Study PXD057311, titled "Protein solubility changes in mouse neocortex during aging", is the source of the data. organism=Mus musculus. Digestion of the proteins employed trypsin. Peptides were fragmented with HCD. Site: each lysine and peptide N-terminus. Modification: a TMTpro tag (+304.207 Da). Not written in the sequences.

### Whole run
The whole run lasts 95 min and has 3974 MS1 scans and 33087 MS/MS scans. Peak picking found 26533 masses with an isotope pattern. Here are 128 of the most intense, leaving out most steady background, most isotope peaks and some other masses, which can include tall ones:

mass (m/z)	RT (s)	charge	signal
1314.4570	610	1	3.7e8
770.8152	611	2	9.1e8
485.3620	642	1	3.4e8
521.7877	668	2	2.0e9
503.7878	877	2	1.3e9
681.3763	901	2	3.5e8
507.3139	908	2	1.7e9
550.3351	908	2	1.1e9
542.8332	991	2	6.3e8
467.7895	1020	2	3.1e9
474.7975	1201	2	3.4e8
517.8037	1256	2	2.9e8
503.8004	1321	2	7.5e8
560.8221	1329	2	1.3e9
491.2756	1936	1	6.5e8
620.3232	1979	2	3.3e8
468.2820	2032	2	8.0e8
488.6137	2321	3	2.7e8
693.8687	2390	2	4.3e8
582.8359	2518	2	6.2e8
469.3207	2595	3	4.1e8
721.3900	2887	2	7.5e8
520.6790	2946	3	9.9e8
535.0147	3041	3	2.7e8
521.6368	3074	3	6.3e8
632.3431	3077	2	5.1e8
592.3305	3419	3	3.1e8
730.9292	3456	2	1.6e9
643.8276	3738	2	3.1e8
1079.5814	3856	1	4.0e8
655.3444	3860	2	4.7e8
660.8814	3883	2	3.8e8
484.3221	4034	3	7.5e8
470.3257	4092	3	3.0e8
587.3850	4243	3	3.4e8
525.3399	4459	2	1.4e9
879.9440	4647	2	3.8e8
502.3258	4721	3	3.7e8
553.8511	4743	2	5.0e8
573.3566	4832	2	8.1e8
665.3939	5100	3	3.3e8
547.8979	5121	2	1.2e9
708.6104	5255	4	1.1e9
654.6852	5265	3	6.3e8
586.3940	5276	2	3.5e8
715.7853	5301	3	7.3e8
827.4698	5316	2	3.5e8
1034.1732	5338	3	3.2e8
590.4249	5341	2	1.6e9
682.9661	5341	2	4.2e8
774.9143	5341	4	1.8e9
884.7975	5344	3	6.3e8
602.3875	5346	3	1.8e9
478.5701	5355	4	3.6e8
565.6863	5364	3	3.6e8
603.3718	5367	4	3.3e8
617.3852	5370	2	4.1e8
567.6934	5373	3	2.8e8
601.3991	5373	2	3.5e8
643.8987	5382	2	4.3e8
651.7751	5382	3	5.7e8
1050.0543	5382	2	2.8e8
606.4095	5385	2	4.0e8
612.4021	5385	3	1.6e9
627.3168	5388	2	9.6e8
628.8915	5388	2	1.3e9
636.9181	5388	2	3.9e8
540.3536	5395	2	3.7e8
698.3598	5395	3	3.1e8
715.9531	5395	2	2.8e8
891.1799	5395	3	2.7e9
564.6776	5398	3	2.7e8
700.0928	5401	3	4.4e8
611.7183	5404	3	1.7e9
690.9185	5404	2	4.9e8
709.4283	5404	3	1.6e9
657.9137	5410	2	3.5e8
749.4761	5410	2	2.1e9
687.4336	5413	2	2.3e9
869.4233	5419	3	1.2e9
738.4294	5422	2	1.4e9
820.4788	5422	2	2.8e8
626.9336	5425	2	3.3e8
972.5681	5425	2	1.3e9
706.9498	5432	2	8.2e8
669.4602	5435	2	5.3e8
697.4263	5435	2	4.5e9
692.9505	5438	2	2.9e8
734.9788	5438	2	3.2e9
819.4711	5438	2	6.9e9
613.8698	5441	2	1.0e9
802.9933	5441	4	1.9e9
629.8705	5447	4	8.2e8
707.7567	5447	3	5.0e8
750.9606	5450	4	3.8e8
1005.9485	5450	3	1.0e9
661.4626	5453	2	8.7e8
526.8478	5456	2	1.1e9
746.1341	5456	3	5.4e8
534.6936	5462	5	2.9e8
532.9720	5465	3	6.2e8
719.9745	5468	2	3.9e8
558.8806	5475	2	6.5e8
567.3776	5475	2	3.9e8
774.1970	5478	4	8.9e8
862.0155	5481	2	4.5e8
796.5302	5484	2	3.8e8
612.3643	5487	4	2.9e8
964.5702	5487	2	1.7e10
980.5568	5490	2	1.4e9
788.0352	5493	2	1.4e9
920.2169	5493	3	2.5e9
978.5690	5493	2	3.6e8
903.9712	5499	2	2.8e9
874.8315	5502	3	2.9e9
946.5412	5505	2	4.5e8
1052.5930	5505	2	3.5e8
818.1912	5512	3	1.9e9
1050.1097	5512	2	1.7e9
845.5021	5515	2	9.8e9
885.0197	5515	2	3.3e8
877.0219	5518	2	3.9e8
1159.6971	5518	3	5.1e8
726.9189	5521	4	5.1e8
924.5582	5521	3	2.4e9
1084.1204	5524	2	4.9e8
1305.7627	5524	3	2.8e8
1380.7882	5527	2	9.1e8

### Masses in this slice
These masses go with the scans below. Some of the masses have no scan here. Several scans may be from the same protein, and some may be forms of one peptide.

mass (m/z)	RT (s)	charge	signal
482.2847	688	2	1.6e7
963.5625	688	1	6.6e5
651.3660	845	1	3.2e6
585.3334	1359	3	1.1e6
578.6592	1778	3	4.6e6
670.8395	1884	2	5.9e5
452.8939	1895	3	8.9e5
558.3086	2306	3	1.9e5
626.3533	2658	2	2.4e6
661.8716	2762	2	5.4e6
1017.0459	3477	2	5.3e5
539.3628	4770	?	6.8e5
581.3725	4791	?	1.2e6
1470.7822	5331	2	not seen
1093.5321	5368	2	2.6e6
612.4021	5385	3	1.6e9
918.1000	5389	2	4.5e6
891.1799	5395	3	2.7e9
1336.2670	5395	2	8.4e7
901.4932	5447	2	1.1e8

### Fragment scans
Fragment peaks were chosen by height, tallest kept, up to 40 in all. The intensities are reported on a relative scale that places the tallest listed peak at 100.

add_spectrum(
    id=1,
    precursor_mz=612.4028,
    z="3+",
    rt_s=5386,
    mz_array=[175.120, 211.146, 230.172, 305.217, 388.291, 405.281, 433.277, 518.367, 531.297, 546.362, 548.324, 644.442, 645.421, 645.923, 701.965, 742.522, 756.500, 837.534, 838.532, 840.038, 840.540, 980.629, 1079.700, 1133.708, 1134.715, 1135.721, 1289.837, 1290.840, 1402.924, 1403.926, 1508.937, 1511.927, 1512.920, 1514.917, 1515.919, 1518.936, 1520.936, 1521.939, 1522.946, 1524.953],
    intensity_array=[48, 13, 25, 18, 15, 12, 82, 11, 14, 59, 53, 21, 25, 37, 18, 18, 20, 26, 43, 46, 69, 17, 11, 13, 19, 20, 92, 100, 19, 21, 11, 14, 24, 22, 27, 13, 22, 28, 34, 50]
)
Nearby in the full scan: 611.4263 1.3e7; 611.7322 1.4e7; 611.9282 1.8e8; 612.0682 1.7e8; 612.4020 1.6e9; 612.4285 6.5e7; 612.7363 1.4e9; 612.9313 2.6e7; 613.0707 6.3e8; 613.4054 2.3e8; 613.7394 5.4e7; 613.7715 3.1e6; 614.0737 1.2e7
Fragment ions:
175.120	y1 +R
548.324	y4 +PYL
980.629	y5 +K
1079.700	y6 +V
1289.837	y8 +PL
645.421	y8^2+
1402.924	y9 +L
701.965	y9^2+
433.277	b1 +Q
546.362	b2 +L
756.500	b4 +PL
644.442	b6^2+ +VK
531.297	y4-NH3
405.281	a1
518.367	a2
211.146	LP internal
742.522	PLVK internal
305.217	intact tag
645.923	y8^2+ 13C
1290.840	y8 13C
1403.926	y9 13C
Proposed peptide: QLPLVKPYLR
ID confidence: 99%
Source protein: Clathrin heavy chain 1 (Cltc, Q68FD5)

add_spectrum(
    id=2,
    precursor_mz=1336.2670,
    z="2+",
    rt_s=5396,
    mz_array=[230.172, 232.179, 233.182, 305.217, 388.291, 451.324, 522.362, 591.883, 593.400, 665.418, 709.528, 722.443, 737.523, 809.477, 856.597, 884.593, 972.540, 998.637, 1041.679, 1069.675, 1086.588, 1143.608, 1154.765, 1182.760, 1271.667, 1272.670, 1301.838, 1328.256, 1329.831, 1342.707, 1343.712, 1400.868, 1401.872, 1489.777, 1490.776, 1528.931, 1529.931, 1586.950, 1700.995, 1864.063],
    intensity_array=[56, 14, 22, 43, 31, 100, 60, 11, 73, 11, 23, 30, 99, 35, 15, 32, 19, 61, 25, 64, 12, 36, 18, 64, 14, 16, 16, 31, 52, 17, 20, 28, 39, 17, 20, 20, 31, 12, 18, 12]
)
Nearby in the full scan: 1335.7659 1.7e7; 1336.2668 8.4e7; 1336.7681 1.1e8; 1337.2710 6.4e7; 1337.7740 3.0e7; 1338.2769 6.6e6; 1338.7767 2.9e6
Fragment ions:
451.324	y1 +K
522.362	y2 +A
593.400	y3 +A
722.443	y4 +E
809.477	y5 +S
972.540	y6 +Y
1086.588	y7 +N
1143.608	y8 +G
1271.667	y9 +Q
1342.707	y10 +A
1489.777	y11 +F
737.523	b1 +K
884.593	b2 +F
998.637	b3 +N
1069.675	b4 +A
1182.760	b5 +L
1329.831	b6 +F
1400.868	b7 +A
1528.931	b8 +Q
709.528	a1
856.597	a2
1041.679	a4
1154.765	a5
1301.838	a6
305.217	intact tag
1272.670	y9 13C
1343.712	y10 13C
1401.872	b7 13C
1490.776	y11 13C
1529.931	b8 13C
Proposed peptide: KFNALFAQGNYSEAAK
ID confidence: 99%
Source protein: Clathrin heavy chain 1 (Cltc, Q68FD5)

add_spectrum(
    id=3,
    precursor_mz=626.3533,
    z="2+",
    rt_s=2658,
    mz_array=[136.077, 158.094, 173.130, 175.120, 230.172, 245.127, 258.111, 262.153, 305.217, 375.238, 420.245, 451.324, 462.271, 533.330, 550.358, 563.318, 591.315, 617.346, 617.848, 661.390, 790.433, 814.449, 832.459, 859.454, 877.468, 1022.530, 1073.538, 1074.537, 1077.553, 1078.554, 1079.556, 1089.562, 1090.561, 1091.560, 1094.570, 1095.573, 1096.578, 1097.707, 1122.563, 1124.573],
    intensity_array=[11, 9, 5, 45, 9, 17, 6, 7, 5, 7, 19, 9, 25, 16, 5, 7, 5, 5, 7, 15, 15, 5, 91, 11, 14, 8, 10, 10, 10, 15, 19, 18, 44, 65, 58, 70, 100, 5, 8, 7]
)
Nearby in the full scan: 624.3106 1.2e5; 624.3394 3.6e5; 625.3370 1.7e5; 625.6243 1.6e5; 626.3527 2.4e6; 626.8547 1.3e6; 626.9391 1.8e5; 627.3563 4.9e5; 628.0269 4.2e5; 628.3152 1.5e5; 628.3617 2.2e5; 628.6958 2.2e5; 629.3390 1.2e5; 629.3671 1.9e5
Fragment ions:
175.120	y1 +R
262.153	y2 +S
375.238	y3 +I
462.271	y4 +S
591.315	y5 +E
832.459	y7 +LQ
420.245	b1 +D
533.330	b2 +L
661.390	b3 +Q
790.433	b4 +E
877.468	b5 +S
158.094	y1-NH3
245.127	y2-NH3
814.449	y7-H2O
859.454	b5-H2O
617.346	precursor-H2O^2+
305.217	intact tag
617.848	precursor-H2O^2+ 13C
Proposed peptide: DLQESISR
ID confidence: 99%
Source protein: Ubiquitin carboxyl-terminal hydrolase 25 (Usp25, P57080)

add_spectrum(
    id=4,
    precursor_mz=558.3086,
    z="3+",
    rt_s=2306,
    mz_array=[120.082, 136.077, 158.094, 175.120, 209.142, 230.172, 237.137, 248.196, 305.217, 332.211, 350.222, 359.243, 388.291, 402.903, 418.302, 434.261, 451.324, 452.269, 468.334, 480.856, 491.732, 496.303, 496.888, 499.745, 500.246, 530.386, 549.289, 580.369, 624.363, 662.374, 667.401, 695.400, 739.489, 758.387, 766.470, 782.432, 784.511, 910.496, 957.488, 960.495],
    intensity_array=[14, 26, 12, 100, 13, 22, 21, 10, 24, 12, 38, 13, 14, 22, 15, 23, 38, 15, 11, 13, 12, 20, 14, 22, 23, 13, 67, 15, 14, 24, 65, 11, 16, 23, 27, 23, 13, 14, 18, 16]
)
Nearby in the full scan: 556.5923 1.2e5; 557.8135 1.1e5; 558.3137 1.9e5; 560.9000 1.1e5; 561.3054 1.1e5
Fragment ions:
175.120	y1 +R
359.243	y3 +AL
496.303	y4 +H
624.363	y5 +Q
695.400	y6 +A
782.432	y7 +S
910.496	y8 +Q
434.261	b1 +E
549.289	b2 +D
662.374	b3 +I
158.094	y1-NH3
305.217	intact tag
Proposed peptide: EDITQSAQHALR
ID confidence: 99%
Source protein: Interleukin enhancer-binding factor 3 (Ilf3, Q9Z1X4)

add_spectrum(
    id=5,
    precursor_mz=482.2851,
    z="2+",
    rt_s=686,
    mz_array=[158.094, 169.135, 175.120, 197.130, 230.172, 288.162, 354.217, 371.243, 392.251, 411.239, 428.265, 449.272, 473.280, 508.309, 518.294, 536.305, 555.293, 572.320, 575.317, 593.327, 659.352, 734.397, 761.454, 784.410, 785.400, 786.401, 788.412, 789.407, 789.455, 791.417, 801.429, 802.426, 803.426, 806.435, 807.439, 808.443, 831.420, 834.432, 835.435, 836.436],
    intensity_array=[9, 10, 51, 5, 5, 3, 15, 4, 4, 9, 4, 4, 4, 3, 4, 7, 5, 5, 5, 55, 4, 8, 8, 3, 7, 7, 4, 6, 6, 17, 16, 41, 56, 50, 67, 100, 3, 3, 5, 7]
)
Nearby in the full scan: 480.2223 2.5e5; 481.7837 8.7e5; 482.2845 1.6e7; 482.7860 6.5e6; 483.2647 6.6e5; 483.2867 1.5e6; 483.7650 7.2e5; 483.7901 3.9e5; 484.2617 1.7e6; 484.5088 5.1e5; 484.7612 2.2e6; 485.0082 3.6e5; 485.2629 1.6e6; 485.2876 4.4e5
Fragment ions:
175.120	y1 +R
371.243	y3 +PV
428.265	y4 +G
572.320	y6 +GS
392.251	b1 +S
449.272	b2 +G
536.305	b3 +S
593.327	b4 +G
789.455	b6 +PV
158.094	y1-NH3
354.217	y3-NH3
411.239	y4-NH3
555.293	y6-NH3
518.294	b3-H2O
575.317	b4-H2O
508.309	a3
761.454	a6
473.280	precursor-H2O^2+
Proposed peptide: SGSGPVR
ID confidence: 99%
Source protein: Nucleoplasmin-3 (Npm3, Q9CPP0) (or a close relative)

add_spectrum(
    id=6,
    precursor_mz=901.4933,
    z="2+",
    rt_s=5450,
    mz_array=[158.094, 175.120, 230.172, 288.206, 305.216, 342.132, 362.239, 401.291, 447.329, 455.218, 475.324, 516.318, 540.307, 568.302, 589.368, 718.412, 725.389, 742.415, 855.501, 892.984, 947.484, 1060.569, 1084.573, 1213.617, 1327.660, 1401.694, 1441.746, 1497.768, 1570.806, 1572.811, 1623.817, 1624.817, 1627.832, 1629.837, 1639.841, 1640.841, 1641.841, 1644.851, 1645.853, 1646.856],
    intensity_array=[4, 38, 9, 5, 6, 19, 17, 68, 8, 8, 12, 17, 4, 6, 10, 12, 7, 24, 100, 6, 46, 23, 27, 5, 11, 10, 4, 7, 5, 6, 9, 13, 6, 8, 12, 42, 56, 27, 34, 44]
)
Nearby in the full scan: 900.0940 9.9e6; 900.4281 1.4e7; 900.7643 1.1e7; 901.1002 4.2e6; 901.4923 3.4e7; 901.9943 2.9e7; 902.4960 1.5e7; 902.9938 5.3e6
Fragment ions:
175.120	y1 +R
288.206	y2 +L
401.291	y3 +L
516.318	y4 +D
742.415	y6 +PE
855.501	y7 +L
1084.573	y10 +GGD
1213.617	y11 +E
1327.660	y12 +N
362.239	b1 +G
475.324	b2 +I
589.368	b3 +N
718.412	b4 +E
947.484	b7 +GGD
1060.569	b8 +L
1401.694	b11 +PED
158.094	y1-NH3
725.389	y6-NH3
447.329	a2
892.984	precursor-NH3^2+
342.132	PED internal
455.218	DLPE internal
568.302	PEDLL internal
305.216	intact tag
Proposed peptide: GINEGGDLPEDLLR
ID confidence: 99%
Source protein: Cytohesin-2 (Cyth2, P63034)

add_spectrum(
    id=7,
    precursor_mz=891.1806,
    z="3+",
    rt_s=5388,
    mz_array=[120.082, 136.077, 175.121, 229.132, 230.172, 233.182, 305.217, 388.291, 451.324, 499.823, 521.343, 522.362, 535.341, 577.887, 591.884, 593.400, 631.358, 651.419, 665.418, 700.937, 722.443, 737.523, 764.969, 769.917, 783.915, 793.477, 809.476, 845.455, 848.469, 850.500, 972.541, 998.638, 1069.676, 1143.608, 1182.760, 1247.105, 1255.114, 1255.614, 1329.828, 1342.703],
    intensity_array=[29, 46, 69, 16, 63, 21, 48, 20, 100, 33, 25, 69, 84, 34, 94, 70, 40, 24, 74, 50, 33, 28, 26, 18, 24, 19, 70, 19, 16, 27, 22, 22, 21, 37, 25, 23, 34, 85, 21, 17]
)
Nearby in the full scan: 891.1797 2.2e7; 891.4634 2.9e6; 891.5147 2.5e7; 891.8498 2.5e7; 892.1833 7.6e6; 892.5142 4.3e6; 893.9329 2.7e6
The same neutral mass as scan 2, at another charge and at about the same time. The peaks in common include that scan's y1, y2, y3, y4, y5, y6, y8 and y10.
Fragment ions:
451.324	y1 +K
522.362	y2 +A
593.400	y3 +A
722.443	y4 +E
809.476	y5 +S
972.541	y6 +Y
1143.608	y8 +GN
1342.703	y10 +AQ
737.523	b1 +K
998.638	b3 +FN
499.823	b3^2+
1069.676	b4 +A
535.341	b4^2+
1182.760	b5 +L
591.884	b5^2+
1329.828	b6 +F
665.418	b6^2+
700.937	b7^2+ +A
764.969	b8^2+ +Q
793.477	b9^2+ +G
850.500	b10^2+ +N
120.082	imm F
136.077	imm Y
305.217	intact tag
Proposed peptide: KFNALFAQGNYSEAAK
ID confidence: 99%
Source protein: Clathrin heavy chain 1 (Cltc, Q68FD5)

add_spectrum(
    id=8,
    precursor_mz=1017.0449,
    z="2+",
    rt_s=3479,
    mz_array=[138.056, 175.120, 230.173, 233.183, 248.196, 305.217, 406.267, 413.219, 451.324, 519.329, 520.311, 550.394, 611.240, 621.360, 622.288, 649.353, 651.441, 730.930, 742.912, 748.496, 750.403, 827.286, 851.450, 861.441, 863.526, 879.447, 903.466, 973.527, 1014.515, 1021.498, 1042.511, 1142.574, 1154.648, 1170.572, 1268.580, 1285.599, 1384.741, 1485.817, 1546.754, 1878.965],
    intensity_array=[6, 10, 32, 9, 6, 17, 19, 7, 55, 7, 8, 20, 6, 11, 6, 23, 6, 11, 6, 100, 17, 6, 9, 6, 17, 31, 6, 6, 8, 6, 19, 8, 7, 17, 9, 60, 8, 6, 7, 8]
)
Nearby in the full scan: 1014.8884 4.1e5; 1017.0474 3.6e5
Fragment ions:
451.324	y1 +K
550.394	y2 +V
651.441	y3 +T
748.496	y4 +P
863.526	y5 +D
1154.648	y7 +YQ
1384.741	y9 +TE
406.267	b1 +T
520.311	b2 +N
649.353	b3 +E
750.403	b4 +T
879.447	b5 +E
1042.511	b6 +Y
1170.572	b7 +Q
1285.599	b8 +D
861.441	b5-H2O
1268.580	b8-NH3
621.360	a3
851.450	a5
1014.515	a6
1142.574	a7
305.217	intact tag
Proposed peptide: TNETEYQDPTVK
ID confidence: 99%
Source protein: Calcium uptake protein 2, mitochondrial (Micu2, Q8CD10)

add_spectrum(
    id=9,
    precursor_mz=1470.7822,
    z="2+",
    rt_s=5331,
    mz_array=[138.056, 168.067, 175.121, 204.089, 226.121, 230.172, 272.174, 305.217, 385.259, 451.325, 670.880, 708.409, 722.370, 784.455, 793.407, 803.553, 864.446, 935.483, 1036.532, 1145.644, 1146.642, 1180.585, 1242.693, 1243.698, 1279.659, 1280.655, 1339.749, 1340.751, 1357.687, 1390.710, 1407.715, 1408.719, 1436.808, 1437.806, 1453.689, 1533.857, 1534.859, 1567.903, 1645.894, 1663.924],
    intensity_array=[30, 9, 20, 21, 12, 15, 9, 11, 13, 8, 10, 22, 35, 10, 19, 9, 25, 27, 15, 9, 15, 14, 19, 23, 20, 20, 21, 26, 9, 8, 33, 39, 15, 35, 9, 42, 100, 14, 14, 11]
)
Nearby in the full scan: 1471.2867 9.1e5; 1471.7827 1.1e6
Fragment ions:
175.121	y1 +R
385.259	y3 +PL
708.409	y6 +PPE
1145.644	y11
1242.693	y12 +P
1339.749	y13 +P
1436.808	y14 +P
1533.857	y15 +P
722.370	b5
793.407	b6 +A
864.446	b7 +A
935.483	b8 +A
1036.532	b9 +T
1180.585	b11 +SG
1279.659	b12 +V
1407.715	b13 +Q
226.121	QP internal
305.217	intact tag
1243.698	y12 13C
1280.655	b12 13C
1340.751	y13 13C
1408.719	b13 13C
Proposed peptide: GGSTDAAATSGVQPPPPPPATAPPEPLR
ID confidence: 99%
Source protein: CDK5 and ABL1 enzyme substrate 1 (Cables1, Q9ESJ1)

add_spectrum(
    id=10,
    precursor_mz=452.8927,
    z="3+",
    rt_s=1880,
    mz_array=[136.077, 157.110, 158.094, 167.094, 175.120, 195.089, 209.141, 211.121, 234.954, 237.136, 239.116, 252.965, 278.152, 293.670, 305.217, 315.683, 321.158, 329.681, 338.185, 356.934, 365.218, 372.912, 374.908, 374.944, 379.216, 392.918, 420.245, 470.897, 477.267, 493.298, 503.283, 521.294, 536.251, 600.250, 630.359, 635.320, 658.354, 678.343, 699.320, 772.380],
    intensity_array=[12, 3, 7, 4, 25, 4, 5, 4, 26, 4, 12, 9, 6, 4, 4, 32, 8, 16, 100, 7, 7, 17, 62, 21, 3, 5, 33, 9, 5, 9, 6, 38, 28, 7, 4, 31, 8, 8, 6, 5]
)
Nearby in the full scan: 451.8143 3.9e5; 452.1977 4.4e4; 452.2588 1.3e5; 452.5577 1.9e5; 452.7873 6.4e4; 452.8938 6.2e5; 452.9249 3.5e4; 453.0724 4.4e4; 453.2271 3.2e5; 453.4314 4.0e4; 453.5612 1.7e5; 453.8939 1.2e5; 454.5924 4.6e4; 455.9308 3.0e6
Fragment ions:
175.120	y1 +R
338.185	y2 +Y
600.250	y4 +M[Oxidation]D
699.320	y5 +V
420.245	b1 +D
521.294	b2 +T
658.354	b3 +H
329.681	b3^2+
379.216	b4^2+ +V
157.110	y1-H2O
158.094	y1-NH3
321.158	y2-NH3
536.251	y4-CH4SO
635.320	y5-CH4SO
772.380	y6-CH4SO
503.283	b2-H2O
493.298	a2
630.359	a3
209.141	HV-CO internal
211.121	TH-CO internal
237.136	HV internal
239.116	TH internal
136.077	imm Y
305.217	intact tag
Proposed peptide: DTHVM[Oxidation]DYR
ID confidence: 99%
Source protein: Proteasome activator complex subunit 2 (Psme2, P97372)

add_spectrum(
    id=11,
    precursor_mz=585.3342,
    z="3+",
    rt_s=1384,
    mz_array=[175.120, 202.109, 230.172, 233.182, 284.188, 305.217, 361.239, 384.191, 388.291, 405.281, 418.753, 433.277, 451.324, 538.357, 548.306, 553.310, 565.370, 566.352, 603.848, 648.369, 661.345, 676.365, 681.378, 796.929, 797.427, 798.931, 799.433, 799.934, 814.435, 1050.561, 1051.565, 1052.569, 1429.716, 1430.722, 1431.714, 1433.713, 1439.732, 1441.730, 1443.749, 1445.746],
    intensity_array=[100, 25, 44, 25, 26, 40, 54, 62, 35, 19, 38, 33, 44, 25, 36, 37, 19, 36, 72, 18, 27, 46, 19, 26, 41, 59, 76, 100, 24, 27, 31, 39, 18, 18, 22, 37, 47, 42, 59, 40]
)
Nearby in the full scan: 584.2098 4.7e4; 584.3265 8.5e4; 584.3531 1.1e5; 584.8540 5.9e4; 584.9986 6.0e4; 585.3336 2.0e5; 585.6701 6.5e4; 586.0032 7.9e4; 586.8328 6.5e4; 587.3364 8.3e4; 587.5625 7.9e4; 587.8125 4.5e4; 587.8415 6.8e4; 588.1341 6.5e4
Fragment ions:
451.324	y1 +K
603.848	y7^2+
433.277	b1 +Q
548.306	b2 +D
676.365	b3 +Q
405.281	a1
648.369	a3
305.217	intact tag
Proposed peptide: QDQLFTEHK
ID confidence: 95%
Source protein: GATOR2 complex protein WDR24 (Wdr24, Q8CFJ9)

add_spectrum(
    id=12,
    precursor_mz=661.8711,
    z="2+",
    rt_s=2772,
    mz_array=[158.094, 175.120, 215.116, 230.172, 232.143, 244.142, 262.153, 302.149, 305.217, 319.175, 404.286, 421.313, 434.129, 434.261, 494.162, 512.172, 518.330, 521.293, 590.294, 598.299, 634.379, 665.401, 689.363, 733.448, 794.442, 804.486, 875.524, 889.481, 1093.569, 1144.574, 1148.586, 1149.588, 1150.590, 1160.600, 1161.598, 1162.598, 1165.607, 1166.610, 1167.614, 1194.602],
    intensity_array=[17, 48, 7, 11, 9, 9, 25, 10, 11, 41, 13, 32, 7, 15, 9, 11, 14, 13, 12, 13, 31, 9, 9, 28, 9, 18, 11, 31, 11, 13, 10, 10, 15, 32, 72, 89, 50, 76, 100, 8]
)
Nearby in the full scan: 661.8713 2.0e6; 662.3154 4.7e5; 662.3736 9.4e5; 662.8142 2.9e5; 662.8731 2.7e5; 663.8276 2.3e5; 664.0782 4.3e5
Fragment ions:
175.120	y1 +R
232.143	y2 +G
319.175	y3 +S
590.294	y6 +AAE
689.363	y7 +V
889.481	y9 +SL
434.261	b1 +E
521.293	b2 +S
634.379	b3 +L
733.448	b4 +V
804.486	b5 +A
875.524	b6 +A
158.094	y1-NH3
215.116	y2-NH3
302.149	y3-NH3
305.217	intact tag
Proposed peptide: ESLVAAESGR
ID confidence: 99%
Source protein: GATOR2 complex protein WDR24 (Wdr24, Q8CFJ9)

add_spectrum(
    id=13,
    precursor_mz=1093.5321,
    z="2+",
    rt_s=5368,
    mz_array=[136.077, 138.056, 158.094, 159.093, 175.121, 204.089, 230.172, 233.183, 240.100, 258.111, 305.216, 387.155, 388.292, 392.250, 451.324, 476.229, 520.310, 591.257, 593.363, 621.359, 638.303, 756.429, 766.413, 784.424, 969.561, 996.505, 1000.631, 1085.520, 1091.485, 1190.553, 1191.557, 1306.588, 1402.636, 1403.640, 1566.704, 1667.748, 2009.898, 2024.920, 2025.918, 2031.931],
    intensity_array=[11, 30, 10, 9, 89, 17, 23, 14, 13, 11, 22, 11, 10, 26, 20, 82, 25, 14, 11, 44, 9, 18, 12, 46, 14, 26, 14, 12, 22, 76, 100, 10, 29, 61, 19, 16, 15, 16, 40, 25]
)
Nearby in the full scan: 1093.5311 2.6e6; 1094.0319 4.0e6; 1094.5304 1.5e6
Fragment ions:
175.121	y1 +R
476.229	y3 +WD
591.257	y4 +D
1091.485	y9
1190.553	y10 +V
1402.636	y12 +PD
392.250	b1 +S
520.310	b2 +Q
621.359	b3 +T
784.424	b4 +Y
996.505	b6 +PD
158.094	y1-NH3
766.413	b4-H2O
593.363	a3
756.429	a4
136.077	imm Y
159.093	imm W
305.216	intact tag
1191.557	y10 13C
Proposed peptide: SQTYPDVGLSNEDWDR
ID confidence: 99%
Source protein: Glutamate receptor-interacting protein 1 (Grip1, Q925T6)

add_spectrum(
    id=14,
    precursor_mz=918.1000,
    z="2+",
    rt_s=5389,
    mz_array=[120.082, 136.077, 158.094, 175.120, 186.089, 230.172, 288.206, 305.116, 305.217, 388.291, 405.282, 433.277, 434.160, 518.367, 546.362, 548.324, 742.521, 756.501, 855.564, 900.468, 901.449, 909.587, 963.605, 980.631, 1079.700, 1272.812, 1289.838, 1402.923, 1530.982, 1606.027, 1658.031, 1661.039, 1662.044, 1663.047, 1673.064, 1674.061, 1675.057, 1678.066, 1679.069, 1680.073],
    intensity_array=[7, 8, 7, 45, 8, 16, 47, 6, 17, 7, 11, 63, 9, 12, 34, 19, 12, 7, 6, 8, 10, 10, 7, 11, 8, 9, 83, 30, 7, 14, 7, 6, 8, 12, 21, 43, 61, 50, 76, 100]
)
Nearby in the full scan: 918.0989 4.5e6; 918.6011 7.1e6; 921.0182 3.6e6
Same neutral mass as scan 1, at another charge and at about the same time. Shared peaks include scan 1's b2, b4, y1, y4, y5, y6, y8 and y9.
Fragment ions:
175.120	y1 +R
288.206	y2 +L
548.324	y4 +PY
980.631	y5 +K
1079.700	y6 +V
1289.838	y8 +PL
1402.923	y9 +L
433.277	b1 +Q
546.362	b2 +L
756.501	b4 +PL
855.564	b5 +V
158.094	y1-NH3
963.605	y5-NH3
1272.812	y8-NH3
405.282	a1
518.367	a2
909.587	precursor-NH3^2+
742.521	PLVK internal
136.077	imm Y
305.217	intact tag
Proposed peptide: QLPLVKPYLR
ID confidence: 99%
Source protein: Clathrin heavy chain 1 (Cltc, Q68FD5)

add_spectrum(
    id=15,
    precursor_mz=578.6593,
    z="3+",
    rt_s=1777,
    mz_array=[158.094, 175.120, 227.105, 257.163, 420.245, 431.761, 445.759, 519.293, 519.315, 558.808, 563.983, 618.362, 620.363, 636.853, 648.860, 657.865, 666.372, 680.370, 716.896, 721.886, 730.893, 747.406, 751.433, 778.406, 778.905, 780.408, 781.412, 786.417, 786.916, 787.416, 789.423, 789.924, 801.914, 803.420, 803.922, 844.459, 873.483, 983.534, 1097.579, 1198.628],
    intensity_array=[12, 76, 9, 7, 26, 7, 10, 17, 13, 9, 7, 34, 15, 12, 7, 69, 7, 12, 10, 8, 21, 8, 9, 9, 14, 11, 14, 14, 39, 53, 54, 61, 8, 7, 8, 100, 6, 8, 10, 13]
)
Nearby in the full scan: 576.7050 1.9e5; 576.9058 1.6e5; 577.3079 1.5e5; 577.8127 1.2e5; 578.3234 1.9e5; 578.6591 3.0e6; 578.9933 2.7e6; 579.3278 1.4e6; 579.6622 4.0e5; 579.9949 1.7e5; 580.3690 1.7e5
Fragment ions:
175.120	y1 +R
519.293	y5
618.362	y6 +V
747.406	y7 +E
844.459	y8 +P
657.865	y12^2+
420.245	b1 +D
519.315	b2 +V
620.363	b3 +T
445.759	b5^2+ +NR
558.808	b7^2+ +PE
636.853	b9^2+ +VG
680.370	b10^2+ +S
730.893	b11^2+ +T
158.094	y1-NH3
257.163	y2-NH3
983.534	y9-NH3
1097.579	y10-NH3
648.860	y12-H2O^2+
873.483	b5-NH3
721.886	b11-H2O^2+
227.105	PE internal
Proposed peptide: DVTNRPEVGSTVR
ID confidence: 99%
Source protein: Chaperone Ric-8B (Ric8b, Q80XE1)

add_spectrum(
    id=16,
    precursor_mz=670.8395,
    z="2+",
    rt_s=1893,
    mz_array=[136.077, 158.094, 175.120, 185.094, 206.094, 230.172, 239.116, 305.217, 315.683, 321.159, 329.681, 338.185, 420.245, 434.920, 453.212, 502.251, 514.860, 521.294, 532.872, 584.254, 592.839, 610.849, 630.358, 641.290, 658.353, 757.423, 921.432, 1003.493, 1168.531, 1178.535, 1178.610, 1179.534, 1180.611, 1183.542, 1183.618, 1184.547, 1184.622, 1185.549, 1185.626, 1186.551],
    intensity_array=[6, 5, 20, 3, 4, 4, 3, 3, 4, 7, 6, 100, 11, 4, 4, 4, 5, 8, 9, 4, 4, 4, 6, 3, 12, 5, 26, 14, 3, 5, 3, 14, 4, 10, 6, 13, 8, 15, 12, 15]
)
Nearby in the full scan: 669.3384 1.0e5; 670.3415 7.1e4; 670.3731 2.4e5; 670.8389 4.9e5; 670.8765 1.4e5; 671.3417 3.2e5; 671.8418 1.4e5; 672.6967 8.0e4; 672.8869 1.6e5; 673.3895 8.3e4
Compared with scan 10, this peptide measures about 15.99 Da lighter. The peaks in common include scan 10's b1, b2, b3, y1 and y2. Shifted by that mass: that scan's y4 to 584.254.
Fragment ions:
175.120	y1 +R
338.185	y2 +Y
453.212	y3 +D
584.254	y4 +M
921.432	y7 +THV
420.245	b1 +D
521.294	b2 +T
658.353	b3 +H
757.423	b4 +V
1003.493	b6 +MD
502.251	b6^2+
158.094	y1-NH3
321.159	y2-NH3
630.358	a3
239.116	TH internal
136.077	imm Y
305.217	intact tag
Proposed peptide: DTHVMDYR
ID confidence: 99%
Source protein: Proteasome activator complex subunit 2 (Psme2, P97372)

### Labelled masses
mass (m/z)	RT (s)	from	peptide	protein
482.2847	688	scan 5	SGSGPVR	Npm3 (or a close relative)
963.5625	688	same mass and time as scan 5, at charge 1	SGSGPVR	Npm3 (or a close relative)
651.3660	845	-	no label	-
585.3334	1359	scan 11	QDQLFTEHK	Wdr24
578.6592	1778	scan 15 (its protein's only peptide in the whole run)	DVTNRPEVGSTVR	Ric8b (rests on one peptide)
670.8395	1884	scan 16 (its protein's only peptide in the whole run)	DTHVMDYR	Psme2 (rests on one peptide)
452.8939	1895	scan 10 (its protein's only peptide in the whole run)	DTHVM[Oxidation]DYR	Psme2 (rests on one peptide)
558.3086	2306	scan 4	EDITQSAQHALR	Ilf3
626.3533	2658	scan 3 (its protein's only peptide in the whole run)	DLQESISR	Usp25 (rests on one peptide)
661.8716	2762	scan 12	ESLVAAESGR	Wdr24
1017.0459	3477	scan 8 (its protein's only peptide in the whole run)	TNETEYQDPTVK	Micu2 (rests on one peptide)
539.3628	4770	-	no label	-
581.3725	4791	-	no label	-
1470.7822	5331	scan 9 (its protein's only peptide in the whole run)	GGSTDAAATSGVQPPPPPPATAPPEPLR	Cables1 (rests on one peptide)
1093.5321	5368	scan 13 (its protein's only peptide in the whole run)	SQTYPDVGLSNEDWDR	Grip1 (rests on one peptide)
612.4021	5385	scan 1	QLPLVKPYLR	Cltc
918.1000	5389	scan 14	QLPLVKPYLR	Cltc
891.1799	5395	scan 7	KFNALFAQGNYSEAAK	Cltc
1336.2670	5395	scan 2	KFNALFAQGNYSEAAK	Cltc
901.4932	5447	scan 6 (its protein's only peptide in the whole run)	GINEGGDLPEDLLR	Cyth2 (rests on one peptide)

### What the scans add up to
- Scans 1, 2, 7 and 14: 2 peptides of Clathrin heavy chain 1 (Cltc, Q68FD5). These scans cover residues 367-382 and 1444-1453 of its 1675 residues.
- Scans 11 and 12: 2 peptides of GATOR2 complex protein WDR24 (Wdr24, Q8CFJ9). These scans cover residues 112-120 and 357-366 of its 790 residues.